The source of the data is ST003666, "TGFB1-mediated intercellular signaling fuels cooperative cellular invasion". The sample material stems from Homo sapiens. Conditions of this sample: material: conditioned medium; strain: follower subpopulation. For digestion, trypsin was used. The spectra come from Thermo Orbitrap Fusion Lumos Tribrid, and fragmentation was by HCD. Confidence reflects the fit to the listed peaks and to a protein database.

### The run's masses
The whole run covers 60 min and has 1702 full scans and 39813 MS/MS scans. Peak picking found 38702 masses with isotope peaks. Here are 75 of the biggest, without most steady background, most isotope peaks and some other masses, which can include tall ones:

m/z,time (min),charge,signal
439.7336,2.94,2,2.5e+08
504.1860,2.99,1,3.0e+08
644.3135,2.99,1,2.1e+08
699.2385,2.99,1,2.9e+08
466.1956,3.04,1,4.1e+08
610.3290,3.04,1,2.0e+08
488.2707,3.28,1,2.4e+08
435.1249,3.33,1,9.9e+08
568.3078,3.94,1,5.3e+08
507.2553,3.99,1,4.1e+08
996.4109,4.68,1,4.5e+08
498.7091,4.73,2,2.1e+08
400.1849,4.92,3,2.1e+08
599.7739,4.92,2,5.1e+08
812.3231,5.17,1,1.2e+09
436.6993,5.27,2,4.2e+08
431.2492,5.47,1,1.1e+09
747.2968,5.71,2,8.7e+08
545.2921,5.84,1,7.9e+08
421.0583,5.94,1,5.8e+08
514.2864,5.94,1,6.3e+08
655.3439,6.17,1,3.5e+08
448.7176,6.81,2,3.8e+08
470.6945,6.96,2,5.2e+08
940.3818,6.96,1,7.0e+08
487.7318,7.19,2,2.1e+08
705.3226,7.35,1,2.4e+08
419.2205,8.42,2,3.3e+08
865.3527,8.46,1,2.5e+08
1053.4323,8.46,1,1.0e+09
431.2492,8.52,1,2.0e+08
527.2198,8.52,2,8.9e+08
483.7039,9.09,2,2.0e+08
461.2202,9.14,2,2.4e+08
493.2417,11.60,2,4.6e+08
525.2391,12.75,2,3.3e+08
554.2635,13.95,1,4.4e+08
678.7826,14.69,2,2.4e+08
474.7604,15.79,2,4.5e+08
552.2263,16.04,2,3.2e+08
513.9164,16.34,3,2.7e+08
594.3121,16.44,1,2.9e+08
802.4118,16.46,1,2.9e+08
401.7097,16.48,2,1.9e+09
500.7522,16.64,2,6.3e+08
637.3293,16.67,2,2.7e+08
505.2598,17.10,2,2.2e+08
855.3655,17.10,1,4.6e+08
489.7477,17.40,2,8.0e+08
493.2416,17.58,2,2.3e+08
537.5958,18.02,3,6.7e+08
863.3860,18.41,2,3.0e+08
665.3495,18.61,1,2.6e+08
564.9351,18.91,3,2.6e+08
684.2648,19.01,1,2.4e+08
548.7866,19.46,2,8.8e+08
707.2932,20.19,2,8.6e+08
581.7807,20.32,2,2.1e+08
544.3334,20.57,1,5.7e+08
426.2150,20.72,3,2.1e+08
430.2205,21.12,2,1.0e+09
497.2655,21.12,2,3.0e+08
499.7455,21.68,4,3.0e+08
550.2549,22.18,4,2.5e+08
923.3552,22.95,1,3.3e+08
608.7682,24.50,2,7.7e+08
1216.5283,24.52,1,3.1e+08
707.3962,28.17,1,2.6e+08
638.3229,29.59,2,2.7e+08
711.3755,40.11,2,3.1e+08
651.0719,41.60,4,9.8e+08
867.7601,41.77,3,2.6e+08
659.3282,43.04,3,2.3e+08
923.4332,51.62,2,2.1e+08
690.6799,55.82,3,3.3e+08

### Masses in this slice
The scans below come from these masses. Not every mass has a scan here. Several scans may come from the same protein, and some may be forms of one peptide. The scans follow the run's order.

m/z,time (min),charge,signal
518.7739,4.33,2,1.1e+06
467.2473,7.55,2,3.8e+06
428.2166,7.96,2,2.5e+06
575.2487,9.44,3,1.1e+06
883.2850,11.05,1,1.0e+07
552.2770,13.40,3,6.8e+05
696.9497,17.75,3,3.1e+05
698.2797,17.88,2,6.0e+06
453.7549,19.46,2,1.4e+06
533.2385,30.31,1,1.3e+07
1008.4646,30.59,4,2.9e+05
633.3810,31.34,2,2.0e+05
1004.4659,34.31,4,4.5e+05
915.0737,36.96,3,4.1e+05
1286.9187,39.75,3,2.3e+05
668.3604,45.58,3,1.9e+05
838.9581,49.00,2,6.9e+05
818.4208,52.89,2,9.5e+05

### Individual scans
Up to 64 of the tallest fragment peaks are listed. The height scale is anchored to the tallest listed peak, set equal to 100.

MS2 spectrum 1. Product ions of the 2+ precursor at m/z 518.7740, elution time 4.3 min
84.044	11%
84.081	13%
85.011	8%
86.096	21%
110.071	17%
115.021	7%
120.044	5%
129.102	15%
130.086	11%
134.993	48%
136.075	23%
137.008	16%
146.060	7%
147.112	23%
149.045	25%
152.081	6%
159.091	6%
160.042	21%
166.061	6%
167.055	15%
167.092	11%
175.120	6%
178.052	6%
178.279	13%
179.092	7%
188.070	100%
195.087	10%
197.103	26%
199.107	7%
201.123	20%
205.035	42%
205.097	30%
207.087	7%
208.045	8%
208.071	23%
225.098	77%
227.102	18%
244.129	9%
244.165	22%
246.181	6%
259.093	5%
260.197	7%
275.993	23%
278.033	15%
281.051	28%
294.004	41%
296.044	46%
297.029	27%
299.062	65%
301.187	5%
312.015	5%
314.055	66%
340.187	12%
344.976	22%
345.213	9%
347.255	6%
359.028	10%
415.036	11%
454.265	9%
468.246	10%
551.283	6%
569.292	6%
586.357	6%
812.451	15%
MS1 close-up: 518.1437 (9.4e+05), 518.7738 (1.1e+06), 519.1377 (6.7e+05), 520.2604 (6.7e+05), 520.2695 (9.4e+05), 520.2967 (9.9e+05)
Identified fragments: 225.10 [b2] | 197.10 [a2] | 147.11 [y1] | 244.17 [y2] | 86.10 [Imm-L/I] | 110.07 [Imm-H] | 129.10 [y1-H2O] | 812.45 [y7] | 84.08 [Imm-K-NH3] | 130.09 [y1-NH3] | 84.04 [Imm-E-H2O] | 345.21 [y3] | 207.09 [b2-H2O] | 586.36 [y5]
Best hit: SHPELQTPK (0.99)
Protein: Trans-Golgi network integral membrane protein 2 (TGOLN2, O43493)

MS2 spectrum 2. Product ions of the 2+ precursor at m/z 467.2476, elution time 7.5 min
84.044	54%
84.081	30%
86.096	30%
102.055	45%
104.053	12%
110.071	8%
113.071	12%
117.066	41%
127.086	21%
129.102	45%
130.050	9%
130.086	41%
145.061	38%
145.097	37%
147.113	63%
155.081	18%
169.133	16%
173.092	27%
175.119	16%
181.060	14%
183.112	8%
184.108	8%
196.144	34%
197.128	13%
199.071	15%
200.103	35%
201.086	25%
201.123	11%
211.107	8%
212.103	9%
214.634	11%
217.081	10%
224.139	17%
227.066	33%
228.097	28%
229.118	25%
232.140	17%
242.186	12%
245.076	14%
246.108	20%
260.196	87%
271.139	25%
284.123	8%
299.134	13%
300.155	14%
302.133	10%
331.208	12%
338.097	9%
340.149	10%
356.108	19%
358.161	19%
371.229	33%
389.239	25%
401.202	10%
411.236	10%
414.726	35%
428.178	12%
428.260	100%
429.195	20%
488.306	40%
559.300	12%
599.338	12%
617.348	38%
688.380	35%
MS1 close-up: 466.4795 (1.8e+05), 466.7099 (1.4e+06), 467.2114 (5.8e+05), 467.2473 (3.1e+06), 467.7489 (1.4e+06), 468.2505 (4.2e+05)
Identified fragments: 260.20 [y2] | 147.11 [y1] | 84.04 [Imm-E-H2O] | 102.06 [Imm-E] | 129.10 [y1-H2O] | 130.09 [y1-NH3] | 117.07 [a2] | 488.31 [y4] | 617.35 [y5] | 145.06 [b2] | 414.73 [y8-H2O++] | 688.38 [y6] | 371.23 [y3-H2O] | 84.08 [Imm-K-NH3] | 86.10 [Imm-L/I] | 228.10 [b3-H2O] | 389.24 [y3] | 429.20 [AEVE internal] | 246.11 [b3] | 358.16 [EVE internal] | 300.16 [AEV internal] | 299.13 [b4-H2O] | 428.18 [b5-H2O] | 599.34 [y5-H2O] | 242.19 [y2-H2O] | 401.20 [TAEV internal] | 340.15 [EVE-H2O internal] | 302.13 [TAE internal] | 284.12 [TAE-H2O internal]
Best hit: SGTAEVELK (0.99)
Protein: Pyruvate kinase PKM (PKM, P14618)

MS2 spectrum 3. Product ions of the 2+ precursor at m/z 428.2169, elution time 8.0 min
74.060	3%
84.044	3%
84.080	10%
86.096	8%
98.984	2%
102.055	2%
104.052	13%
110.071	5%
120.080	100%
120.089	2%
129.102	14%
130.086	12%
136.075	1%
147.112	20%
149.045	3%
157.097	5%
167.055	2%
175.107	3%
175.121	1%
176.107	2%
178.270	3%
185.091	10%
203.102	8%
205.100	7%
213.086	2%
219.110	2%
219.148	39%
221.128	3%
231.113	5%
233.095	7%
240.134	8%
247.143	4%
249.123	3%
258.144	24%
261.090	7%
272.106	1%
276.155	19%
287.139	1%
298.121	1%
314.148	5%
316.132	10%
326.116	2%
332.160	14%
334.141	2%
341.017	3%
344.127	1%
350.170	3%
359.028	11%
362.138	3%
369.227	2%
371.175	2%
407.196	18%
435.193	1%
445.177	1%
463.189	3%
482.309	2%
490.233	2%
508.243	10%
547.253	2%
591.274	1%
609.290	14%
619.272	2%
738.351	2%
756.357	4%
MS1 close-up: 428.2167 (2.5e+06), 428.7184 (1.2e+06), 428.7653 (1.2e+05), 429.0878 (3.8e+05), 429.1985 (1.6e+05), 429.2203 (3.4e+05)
Identified fragments: 120.08 [Imm-F] | 219.15 [a2] | 258.14 [y2-H2O] | 147.11 [y1] | 276.16 [y2] | 407.20 [y3] | 129.10 [y1-H2O] | 332.16 [FTT-H2O internal] | 609.29 [y5] | 104.05 [Imm-M] | 130.09 [y1-NH3] | 316.13 [TTM-H2O internal] | 508.24 [y4] | 84.08 [Imm-K-NH3] | 185.09 [TT-H2O internal] | 203.10 [TT internal] | 233.10 [TM internal] | 205.10 [TM-CO internal] | 261.09 [ME internal] | 231.11 [FT-H2O internal] | 756.36 [y6] | 247.14 [b2] | 249.12 [FT internal] | 221.13 [FT-CO internal] | 175.11 [TT-CO internal] | 84.04 [Imm-E-H2O] | 74.06 [Imm-T] | 350.17 [FTT internal] | 362.14 [TME internal] | 102.06 [Imm-E] | 490.23 [y4-H2O] | 334.14 [TTM internal] | 738.35 [y6-H2O] | 591.27 [y5-H2O] | 344.13 [TME-H2O internal]
Best hit: VFTTMEK (0.99)
Protein: Glyceraldehyde-3-phosphate dehydrogenase (GAPDH, P04406)

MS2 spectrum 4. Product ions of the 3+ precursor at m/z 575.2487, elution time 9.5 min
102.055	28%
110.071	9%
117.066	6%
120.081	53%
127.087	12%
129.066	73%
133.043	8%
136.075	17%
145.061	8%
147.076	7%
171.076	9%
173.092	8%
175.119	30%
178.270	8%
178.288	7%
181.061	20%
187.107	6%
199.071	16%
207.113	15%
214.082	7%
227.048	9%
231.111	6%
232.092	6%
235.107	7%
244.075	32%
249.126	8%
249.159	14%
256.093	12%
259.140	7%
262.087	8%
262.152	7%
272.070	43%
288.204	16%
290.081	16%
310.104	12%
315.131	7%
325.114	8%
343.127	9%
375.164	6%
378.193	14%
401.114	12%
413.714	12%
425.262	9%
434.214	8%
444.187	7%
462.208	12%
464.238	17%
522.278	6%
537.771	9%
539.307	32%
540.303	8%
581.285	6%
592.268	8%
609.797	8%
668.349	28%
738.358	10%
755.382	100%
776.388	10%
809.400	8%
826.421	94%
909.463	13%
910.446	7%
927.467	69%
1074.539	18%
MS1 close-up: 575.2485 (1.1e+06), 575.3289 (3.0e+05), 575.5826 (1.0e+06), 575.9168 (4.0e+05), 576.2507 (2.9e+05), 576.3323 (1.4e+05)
Identified fragments: 755.38 [y6] | 826.42 [y7] | 927.47 [y8] | 120.08 [Imm-F] | 272.07 [b2-H2O] | 539.31 [y4] | 175.12 [y1] | 102.06 [a1] | 668.35 [y5] | 1074.54 [y9] | 464.24 [y8++] | 290.08 [b2] | 288.20 [y2] | 207.11 [SF-CO internal] | 378.19 [y6++] | 909.46 [y8-H2O] | 413.71 [y7++] | 401.11 [b3-H2O] | 738.36 [y6-NH3] | 537.77 [y9++] | 425.26 [y3] | 110.07 [Imm-H] | 173.09 [TA internal] | 145.06 [SG internal] | 809.40 [y7-NH3] | 262.09 [a2] | 249.13 [FT internal] | 609.80 [y11++] | 133.04 [Imm-C(cam)] | 235.11 [SF internal] | 910.45 [y8-NH3] | 214.08 [SGS-H2O internal] | 581.29 [y10++] | 522.28 [y4-NH3] | 117.07 [SG-CO internal] | 232.09 [SGS internal]
Best hit: EC(cam)ESGSFTASENHLR (0.99)
Protein: Tumor necrosis factor receptor superfamily member 1A (TNFRSF1A, P19438)

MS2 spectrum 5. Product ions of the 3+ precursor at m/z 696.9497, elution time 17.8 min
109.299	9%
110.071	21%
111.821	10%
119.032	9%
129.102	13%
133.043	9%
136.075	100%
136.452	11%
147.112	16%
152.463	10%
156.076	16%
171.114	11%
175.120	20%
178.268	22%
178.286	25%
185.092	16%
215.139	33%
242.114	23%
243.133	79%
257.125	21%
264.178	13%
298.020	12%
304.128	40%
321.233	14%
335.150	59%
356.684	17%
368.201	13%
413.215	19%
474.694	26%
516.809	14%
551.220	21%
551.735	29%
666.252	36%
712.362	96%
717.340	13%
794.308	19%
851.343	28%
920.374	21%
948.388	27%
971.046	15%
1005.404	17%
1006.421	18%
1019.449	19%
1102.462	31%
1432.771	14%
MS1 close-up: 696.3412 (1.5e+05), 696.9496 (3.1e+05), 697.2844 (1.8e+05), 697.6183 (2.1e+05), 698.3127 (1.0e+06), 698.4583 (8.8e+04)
Identified fragments: 136.08 [Imm-Y] | 335.15 [y2] | 304.13 [b3-H2O] | 666.25 [y5] | 1102.46 [y10] | 551.74 [y10++] | 851.34 [y7] | 948.39 [y8] | 474.69 [y8++] | 551.22 [y4] | 175.12 [y1] | 794.31 [y6] | 1005.40 [y9] | 133.04 [Imm-C(cam)]
Best hit: GTYLYNDC(cam)PGPGQDTDC(cam)R (0.99)
Protein: Tumor necrosis factor receptor superfamily member 1A (TNFRSF1A, P19438)

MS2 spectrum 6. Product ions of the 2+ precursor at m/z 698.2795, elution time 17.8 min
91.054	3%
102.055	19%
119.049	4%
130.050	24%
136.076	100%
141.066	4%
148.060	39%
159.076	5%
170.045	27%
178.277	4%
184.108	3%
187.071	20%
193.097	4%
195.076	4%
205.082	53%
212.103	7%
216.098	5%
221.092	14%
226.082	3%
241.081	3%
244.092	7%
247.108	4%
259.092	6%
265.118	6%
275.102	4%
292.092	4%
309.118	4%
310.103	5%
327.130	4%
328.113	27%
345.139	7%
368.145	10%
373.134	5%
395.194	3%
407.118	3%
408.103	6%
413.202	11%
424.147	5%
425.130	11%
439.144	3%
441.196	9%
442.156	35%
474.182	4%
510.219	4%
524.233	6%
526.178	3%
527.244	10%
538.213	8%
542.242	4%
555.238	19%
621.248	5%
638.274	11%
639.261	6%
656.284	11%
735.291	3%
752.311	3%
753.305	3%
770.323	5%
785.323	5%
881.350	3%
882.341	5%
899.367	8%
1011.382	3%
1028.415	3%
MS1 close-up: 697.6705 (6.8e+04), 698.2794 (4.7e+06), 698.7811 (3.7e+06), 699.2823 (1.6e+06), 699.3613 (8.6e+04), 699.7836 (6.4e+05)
Identified fragments: nothing assigned
Best hit: unassigned

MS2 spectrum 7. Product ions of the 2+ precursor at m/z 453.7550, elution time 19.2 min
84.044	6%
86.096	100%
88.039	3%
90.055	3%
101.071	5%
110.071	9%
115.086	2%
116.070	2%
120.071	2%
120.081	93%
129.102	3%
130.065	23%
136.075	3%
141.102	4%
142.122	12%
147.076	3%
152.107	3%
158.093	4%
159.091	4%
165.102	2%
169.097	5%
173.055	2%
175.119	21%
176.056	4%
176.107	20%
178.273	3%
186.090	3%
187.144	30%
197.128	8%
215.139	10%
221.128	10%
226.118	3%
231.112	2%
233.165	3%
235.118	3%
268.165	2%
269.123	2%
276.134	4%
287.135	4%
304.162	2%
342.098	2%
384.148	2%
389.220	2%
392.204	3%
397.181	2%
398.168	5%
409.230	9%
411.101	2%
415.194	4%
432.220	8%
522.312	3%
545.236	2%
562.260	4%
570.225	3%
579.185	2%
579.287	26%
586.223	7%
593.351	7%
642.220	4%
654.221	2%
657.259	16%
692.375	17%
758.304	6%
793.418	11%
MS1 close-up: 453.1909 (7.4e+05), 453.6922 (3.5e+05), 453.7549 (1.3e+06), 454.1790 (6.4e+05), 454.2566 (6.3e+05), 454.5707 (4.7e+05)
Identified fragments: 86.10 [Imm-L/I] | 120.08 [Imm-F] | 187.14 [a2] | 579.29 [y4] | 175.12 [y1] | 692.38 [y5] | 793.42 [y6] | 215.14 [b2] | 197.13 [b2-H2O] | 432.22 [y3] | 84.04 [Imm-E-H2O] | 101.07 [Imm-Q] | 276.13 [FQ internal] | 158.09 [y1-NH3] | 415.19 [y3-NH3] | 287.14 [y2-NH3] | 562.26 [y4-NH3] | 304.16 [y2] | 389.22 [IFQ internal]
Best hit: ITIFQER (0.99)
Protein: Glyceraldehyde-3-phosphate dehydrogenase (GAPDH, P04406)

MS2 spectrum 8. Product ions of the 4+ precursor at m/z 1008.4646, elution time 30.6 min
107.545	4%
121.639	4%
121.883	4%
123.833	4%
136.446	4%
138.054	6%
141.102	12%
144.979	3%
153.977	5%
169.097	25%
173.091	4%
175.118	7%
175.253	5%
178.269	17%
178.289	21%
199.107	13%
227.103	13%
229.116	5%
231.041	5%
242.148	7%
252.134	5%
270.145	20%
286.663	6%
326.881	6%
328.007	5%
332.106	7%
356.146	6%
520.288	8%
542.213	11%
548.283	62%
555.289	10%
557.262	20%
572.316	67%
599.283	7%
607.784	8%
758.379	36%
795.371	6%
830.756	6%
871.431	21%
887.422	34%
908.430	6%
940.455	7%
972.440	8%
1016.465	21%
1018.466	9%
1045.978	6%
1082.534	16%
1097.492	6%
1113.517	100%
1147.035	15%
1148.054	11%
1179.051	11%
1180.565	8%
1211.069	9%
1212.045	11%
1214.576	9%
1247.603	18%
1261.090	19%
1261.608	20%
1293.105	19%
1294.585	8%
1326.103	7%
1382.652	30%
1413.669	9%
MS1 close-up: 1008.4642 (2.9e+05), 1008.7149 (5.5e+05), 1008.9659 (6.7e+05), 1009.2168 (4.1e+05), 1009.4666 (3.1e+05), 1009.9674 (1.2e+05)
Identified fragments: 1113.52 [y10] | 572.32 [y5] | 548.28 [b4] | 758.38 [y7] | 887.42 [y8] | 1382.65 [y13] | 169.10 [PA internal] | 1016.47 [y9] | 871.43 [b7] | 270.15 [PAT internal] | 557.26 [y10++] | 199.11 [TP internal] | 227.10 [EP internal] | 141.10 [PA-CO internal] | 542.21 [PEEGE internal] | 555.29 [y5-NH3] | 1018.47 [b8] | 520.29 [a4] | 607.78 [y11++] | 332.11 [SDE internal] | 175.12 [y1] | 356.15 [PEE internal] | 286.66 [y5++] | 252.13 [PAT-H2O internal] | 229.12 [VE internal] | 173.09 [AT internal]
Best hit: RYVEPPEM(ox)IGPM(ox)RPEQFSDEVEPATPEEGEPATQR (0.90)
Protein: G antigen 13 (GAGE13, Q4V321) (or a close relative)

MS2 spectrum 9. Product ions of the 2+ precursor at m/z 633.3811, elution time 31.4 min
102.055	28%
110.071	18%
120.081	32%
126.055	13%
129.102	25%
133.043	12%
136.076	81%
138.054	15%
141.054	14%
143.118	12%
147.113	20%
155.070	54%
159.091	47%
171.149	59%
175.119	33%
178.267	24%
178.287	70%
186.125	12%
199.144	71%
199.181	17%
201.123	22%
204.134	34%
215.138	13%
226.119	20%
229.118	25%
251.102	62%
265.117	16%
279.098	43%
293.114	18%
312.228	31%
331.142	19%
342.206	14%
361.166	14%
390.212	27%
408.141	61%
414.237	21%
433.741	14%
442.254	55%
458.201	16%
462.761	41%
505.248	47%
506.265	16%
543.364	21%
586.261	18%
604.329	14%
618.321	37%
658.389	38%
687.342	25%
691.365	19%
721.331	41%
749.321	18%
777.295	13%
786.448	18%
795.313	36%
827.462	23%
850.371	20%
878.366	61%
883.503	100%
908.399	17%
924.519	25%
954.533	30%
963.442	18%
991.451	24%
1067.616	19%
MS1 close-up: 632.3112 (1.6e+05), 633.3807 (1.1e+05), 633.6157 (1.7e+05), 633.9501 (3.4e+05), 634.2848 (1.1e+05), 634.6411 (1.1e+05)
Identified fragments: 883.50 [y8] | 199.14 [b2] | 171.15 [a2] | 442.25 [y8++] | 658.39 [y6] | 175.12 [y1] | 312.23 [b3] | 954.53 [y9] | 543.36 [y5] | 1067.62 [y10] | 786.45 [y7] | 433.74 [y8-NH3++]
Best hit: VVLAPQDVVVAR (0.99)
Protein: Inactive tyrosine-protein kinase 7 (PTK7, Q13308)

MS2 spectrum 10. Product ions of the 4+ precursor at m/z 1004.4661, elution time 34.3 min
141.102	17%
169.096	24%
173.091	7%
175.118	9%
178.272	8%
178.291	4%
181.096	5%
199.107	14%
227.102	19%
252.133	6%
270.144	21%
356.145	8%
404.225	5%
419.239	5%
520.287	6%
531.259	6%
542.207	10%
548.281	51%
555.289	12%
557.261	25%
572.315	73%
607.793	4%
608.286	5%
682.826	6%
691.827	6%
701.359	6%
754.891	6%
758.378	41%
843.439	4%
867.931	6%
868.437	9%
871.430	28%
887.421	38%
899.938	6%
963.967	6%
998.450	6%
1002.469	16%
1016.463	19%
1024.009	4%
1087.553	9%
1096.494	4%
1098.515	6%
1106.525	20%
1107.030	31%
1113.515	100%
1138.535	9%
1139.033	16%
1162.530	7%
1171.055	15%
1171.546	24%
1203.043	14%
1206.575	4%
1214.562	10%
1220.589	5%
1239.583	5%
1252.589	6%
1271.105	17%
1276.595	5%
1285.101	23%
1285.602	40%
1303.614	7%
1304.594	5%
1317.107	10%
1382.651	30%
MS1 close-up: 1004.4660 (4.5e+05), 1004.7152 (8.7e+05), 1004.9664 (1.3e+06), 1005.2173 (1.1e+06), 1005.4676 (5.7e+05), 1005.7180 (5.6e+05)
Against scan 8, this peptide measures about 15.99 Da lighter. Shared peaks include scan 8's y1, y5, y7, y8, y9, y10, y10++ and y13. Moved by the same mass: that scan's b8 to 1002.47.
Identified fragments: 1113.52 [y10] | 572.32 [y5] | 548.28 [b4] | 758.38 [y7] | 1285.60 [y12] | 887.42 [y8] | 1382.65 [y13] | 871.43 [b7] | 557.26 [y10++] | 169.10 [PA internal] | 270.14 [PAT internal] | 1016.46 [y9] | 227.10 [EP internal] | 141.10 [PA-CO internal] | 1002.47 [b8] | 1139.03 [b19++ isotope] | 1203.04 [b20++] | 199.11 [TP internal] | 555.29 [y5-NH3] | 542.21 [PEEGE internal] | 1317.11 [b22++] | 1214.56 [y11] | 1138.54 [b19++] | 175.12 [y1] | 356.15 [PEE internal] | 173.09 [AT internal] | 520.29 [a4] | 252.13 [PAT-H2O internal] | 998.45 [y9-H2O] | 963.97 [b16++] | 701.36 [y6] | 682.83 [y13-H2O++] | 899.94 [b15++] | 1252.59 [b21++] | 531.26 [b4-NH3] | 691.83 [y13++] | 419.24 [b3] | 404.23 [y3] | 181.10 [TP-H2O internal] | 843.44 [a7] | 1096.49 [y10-NH3]
Best hit: RYVEPPEMIGPM(ox)RPEQFSDEVEPATPEEGEPATQR (0.90); alternatively RYVEPPEM(ox)IGPMRPEQFSDEVEPATPEEGEPATQR (0.10)
Protein: G antigen 13 (GAGE13, Q4V321) (or a close relative)

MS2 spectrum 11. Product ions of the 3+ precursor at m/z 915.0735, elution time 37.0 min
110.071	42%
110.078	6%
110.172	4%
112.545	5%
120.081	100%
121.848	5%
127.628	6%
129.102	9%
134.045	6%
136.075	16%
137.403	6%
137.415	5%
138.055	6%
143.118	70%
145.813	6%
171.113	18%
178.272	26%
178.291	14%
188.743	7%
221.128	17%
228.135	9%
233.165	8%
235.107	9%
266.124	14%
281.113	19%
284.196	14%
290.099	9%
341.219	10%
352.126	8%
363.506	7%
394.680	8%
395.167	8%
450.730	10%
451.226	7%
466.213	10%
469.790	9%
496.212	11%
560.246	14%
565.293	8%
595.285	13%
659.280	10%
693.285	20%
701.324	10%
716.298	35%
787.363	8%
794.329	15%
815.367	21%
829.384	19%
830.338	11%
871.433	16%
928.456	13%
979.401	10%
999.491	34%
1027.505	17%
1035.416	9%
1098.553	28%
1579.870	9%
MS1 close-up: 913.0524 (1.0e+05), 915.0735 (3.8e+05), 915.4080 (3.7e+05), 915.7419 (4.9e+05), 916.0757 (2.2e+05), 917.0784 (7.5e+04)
Identified fragments: 120.08 [Imm-F] | 143.12 [a2] | 110.07 [Imm-H] | 999.49 [b9] | 1098.55 [b10] | 693.29 [y6] | 281.11 [y2] | 171.11 [b2] | 136.08 [Imm-Y] | 871.43 [b8] | 794.33 [y7] | 266.12 [HQ internal] | 284.20 [b3] | 496.21 [TEHQ internal] | 341.22 [b4] | 228.14 [QV internal] | 290.10 [SSD internal] | 395.17 [EHQ internal] | 134.05 [y1]
Best hit: GILGYTEHQVVSSDFNSDTHSSTFD (0.90)
Protein: Glyceraldehyde-3-phosphate dehydrogenase (GAPDH, P04406)

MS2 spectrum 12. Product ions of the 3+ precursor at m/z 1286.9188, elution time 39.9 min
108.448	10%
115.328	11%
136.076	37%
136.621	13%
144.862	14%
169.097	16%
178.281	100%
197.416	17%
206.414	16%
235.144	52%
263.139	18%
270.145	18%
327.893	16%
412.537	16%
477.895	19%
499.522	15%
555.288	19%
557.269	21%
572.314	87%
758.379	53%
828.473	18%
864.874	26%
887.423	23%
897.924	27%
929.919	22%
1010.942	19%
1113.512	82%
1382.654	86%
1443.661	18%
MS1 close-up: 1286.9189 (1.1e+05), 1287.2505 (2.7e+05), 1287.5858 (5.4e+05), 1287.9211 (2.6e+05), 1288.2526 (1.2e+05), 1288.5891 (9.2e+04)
Identified fragments: 572.31 [y5] | 1382.65 [y13] | 1113.51 [y10] | 758.38 [y7] | 235.14 [a2] | 136.08 [Imm-Y] | 887.42 [y8] | 555.29 [y5-NH3] | 270.15 [PAT internal] | 263.14 [b2] | 169.10 [PA internal]
Best hit: YVEPPEM(ox)IGPMRPEQFSDEVEPATPEEGEPATQR (0.30); alternatively YVEPPEMIGPM(ox)RPEQFSDEVEPATPEEGEPATQR (0.25)
Protein: G antigen 13 (GAGE13, Q4V321) (or a close relative), if the peptide is right

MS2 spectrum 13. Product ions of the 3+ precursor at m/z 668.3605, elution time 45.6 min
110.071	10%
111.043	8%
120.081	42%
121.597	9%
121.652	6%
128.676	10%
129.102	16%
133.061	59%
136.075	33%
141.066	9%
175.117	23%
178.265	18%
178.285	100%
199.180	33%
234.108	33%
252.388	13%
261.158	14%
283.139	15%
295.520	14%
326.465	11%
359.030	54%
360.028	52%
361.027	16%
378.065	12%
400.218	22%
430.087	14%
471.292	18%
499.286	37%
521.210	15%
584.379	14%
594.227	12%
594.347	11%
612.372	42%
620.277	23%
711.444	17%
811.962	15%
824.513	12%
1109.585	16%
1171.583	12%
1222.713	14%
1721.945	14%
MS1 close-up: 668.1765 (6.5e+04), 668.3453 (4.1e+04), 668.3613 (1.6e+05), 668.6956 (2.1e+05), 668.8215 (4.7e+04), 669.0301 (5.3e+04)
Identified fragments: 133.06 [y1] | 120.08 [Imm-F] | 612.37 [b6] | 499.29 [b5] | 234.11 [y2] | 400.22 [b4] | 471.29 [a5] | 711.44 [b7] | 811.96 [b16++] | 283.14 [b3-H2O] | 584.38 [a6] | 824.51 [b8]
Best hit: KGDVVIVLTGWRPGSGFTN (0.90)
Protein: Pyruvate kinase PKM (PKM, P14618)

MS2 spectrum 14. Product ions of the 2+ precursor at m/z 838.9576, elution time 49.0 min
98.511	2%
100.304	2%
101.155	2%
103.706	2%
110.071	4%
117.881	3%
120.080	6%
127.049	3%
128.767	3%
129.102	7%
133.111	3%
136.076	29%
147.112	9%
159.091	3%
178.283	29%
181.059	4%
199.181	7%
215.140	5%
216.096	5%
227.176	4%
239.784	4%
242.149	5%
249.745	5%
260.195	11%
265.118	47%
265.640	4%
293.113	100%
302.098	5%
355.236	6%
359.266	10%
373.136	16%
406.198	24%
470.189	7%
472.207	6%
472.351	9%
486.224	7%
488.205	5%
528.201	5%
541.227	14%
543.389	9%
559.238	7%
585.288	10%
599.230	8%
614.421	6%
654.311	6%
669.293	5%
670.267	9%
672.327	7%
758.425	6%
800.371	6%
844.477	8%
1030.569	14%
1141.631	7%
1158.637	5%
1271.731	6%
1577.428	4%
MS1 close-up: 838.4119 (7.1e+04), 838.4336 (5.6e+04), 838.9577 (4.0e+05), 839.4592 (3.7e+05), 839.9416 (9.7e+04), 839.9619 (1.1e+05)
Identified fragments: 293.11 [b2] | 265.12 [a2] | 136.08 [Imm-Y] | 406.20 [b3] | 373.14 [DDAA internal] | 1030.57 [y10] | 260.20 [y2] | 359.27 [y3] | 543.39 [y5] | 147.11 [y1] | 472.35 [y4] | 844.48 [y8] | 199.18 [IL-CO internal] | 129.10 [y1-H2O] | 1141.63 [y11-NH3] | 355.24 [ILQ internal] | 614.42 [y6] | 1271.73 [y12] | 216.10 [QS internal] | 1158.64 [y11] | 242.15 [LQ internal] | 302.10 [DDA internal] | 227.18 [IL internal]
Best hit: YEILQSVDDAAIVIK (0.99)
Protein: Interleukin enhancer-binding factor 3 (ILF3, Q12906)

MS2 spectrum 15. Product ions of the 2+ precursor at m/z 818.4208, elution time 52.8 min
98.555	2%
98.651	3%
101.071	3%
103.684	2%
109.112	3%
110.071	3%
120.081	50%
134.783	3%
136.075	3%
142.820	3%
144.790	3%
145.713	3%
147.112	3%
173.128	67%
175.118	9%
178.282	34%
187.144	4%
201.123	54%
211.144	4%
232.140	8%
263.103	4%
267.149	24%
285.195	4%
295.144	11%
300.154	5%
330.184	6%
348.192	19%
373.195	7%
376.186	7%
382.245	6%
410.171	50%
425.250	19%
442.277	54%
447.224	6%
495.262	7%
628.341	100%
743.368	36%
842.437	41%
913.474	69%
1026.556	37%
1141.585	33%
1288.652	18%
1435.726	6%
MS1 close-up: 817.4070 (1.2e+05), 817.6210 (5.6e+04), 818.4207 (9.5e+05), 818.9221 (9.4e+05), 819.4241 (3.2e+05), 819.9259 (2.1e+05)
Identified fragments: 628.34 [y6] | 913.47 [y9] | 173.13 [a2] | 201.12 [b2] | 442.28 [y4] | 120.08 [Imm-F] | 410.17 [FFD internal] | 842.44 [y8] | 1026.56 [y10] | 743.37 [y7] | 1141.59 [y11] | 267.15 [FF-CO internal] | 425.25 [y4-NH3] | 348.19 [b3] | 1288.65 [y12] | 295.14 [FF internal] | 175.12 [y1] | 232.14 [y2] | 495.26 [b4] | 376.19 [FDI internal] | 1435.73 [y13] | 447.22 [FDIA internal] | 330.18 [b3-H2O] | 300.15 [DIA internal] | 263.10 [FD internal] | 211.14 [PL internal]
Best hit: TVFFDIAVDGEPLGR (0.99)
Protein: Peptidyl-prolyl cis-trans isomerase A (PPIA, P62937)

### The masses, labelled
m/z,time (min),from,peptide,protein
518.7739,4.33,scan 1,SHPELQTPK,TGOLN2
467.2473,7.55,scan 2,SGTAEVELK,PKM
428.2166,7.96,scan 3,VFTTMEK,GAPDH
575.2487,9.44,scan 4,EC(cam)ESGSFTASENHLR,TNFRSF1A
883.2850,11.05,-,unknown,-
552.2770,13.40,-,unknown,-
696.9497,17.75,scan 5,GTYLYNDC(cam)PGPGQDTDC(cam)R,TNFRSF1A
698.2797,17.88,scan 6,unknown,-
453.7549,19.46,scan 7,ITIFQER,GAPDH
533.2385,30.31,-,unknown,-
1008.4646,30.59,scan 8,RYVEPPEM(ox)IGPM(ox)RPEQFSDEVEPATPEEGEPATQR,GAGE13 (or a close relative)
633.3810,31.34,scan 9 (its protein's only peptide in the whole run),VVLAPQDVVVAR,PTK7 (rests on one peptide)
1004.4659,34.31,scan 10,RYVEPPEMIGPM(ox)RPEQFSDEVEPATPEEGEPATQR (site uncertain),GAGE13 (or a close relative)
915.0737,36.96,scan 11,GILGYTEHQVVSSDFNSDTHSSTFD,GAPDH
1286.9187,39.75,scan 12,YVEPPEM(ox)IGPMRPEQFSDEVEPATPEEGEPATQR (only a guess),"GAGE13 (or a close relative), if the peptide is right"
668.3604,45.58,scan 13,KGDVVIVLTGWRPGSGFTN,PKM
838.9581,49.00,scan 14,YEILQSVDDAAIVIK,ILF3
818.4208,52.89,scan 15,TVFFDIAVDGEPLGR,PPIA

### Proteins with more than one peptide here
- Scans 2 and 13: 2 peptides of Pyruvate kinase PKM (PKM, P14618). These scans cover residues 127-135 and 505-523 of its 531 residues.
- Scans 3, 7 and 11: 3 peptides of Glyceraldehyde-3-phosphate dehydrogenase (GAPDH, P04406). These scans cover residues 74-80, 101-107 and 272-296 of its 335 residues.
- Scans 4 and 5: 2 peptides of Tumor necrosis factor receptor superfamily member 1A (TNFRSF1A, P19438). These scans cover residues 65-97 of its 455 residues.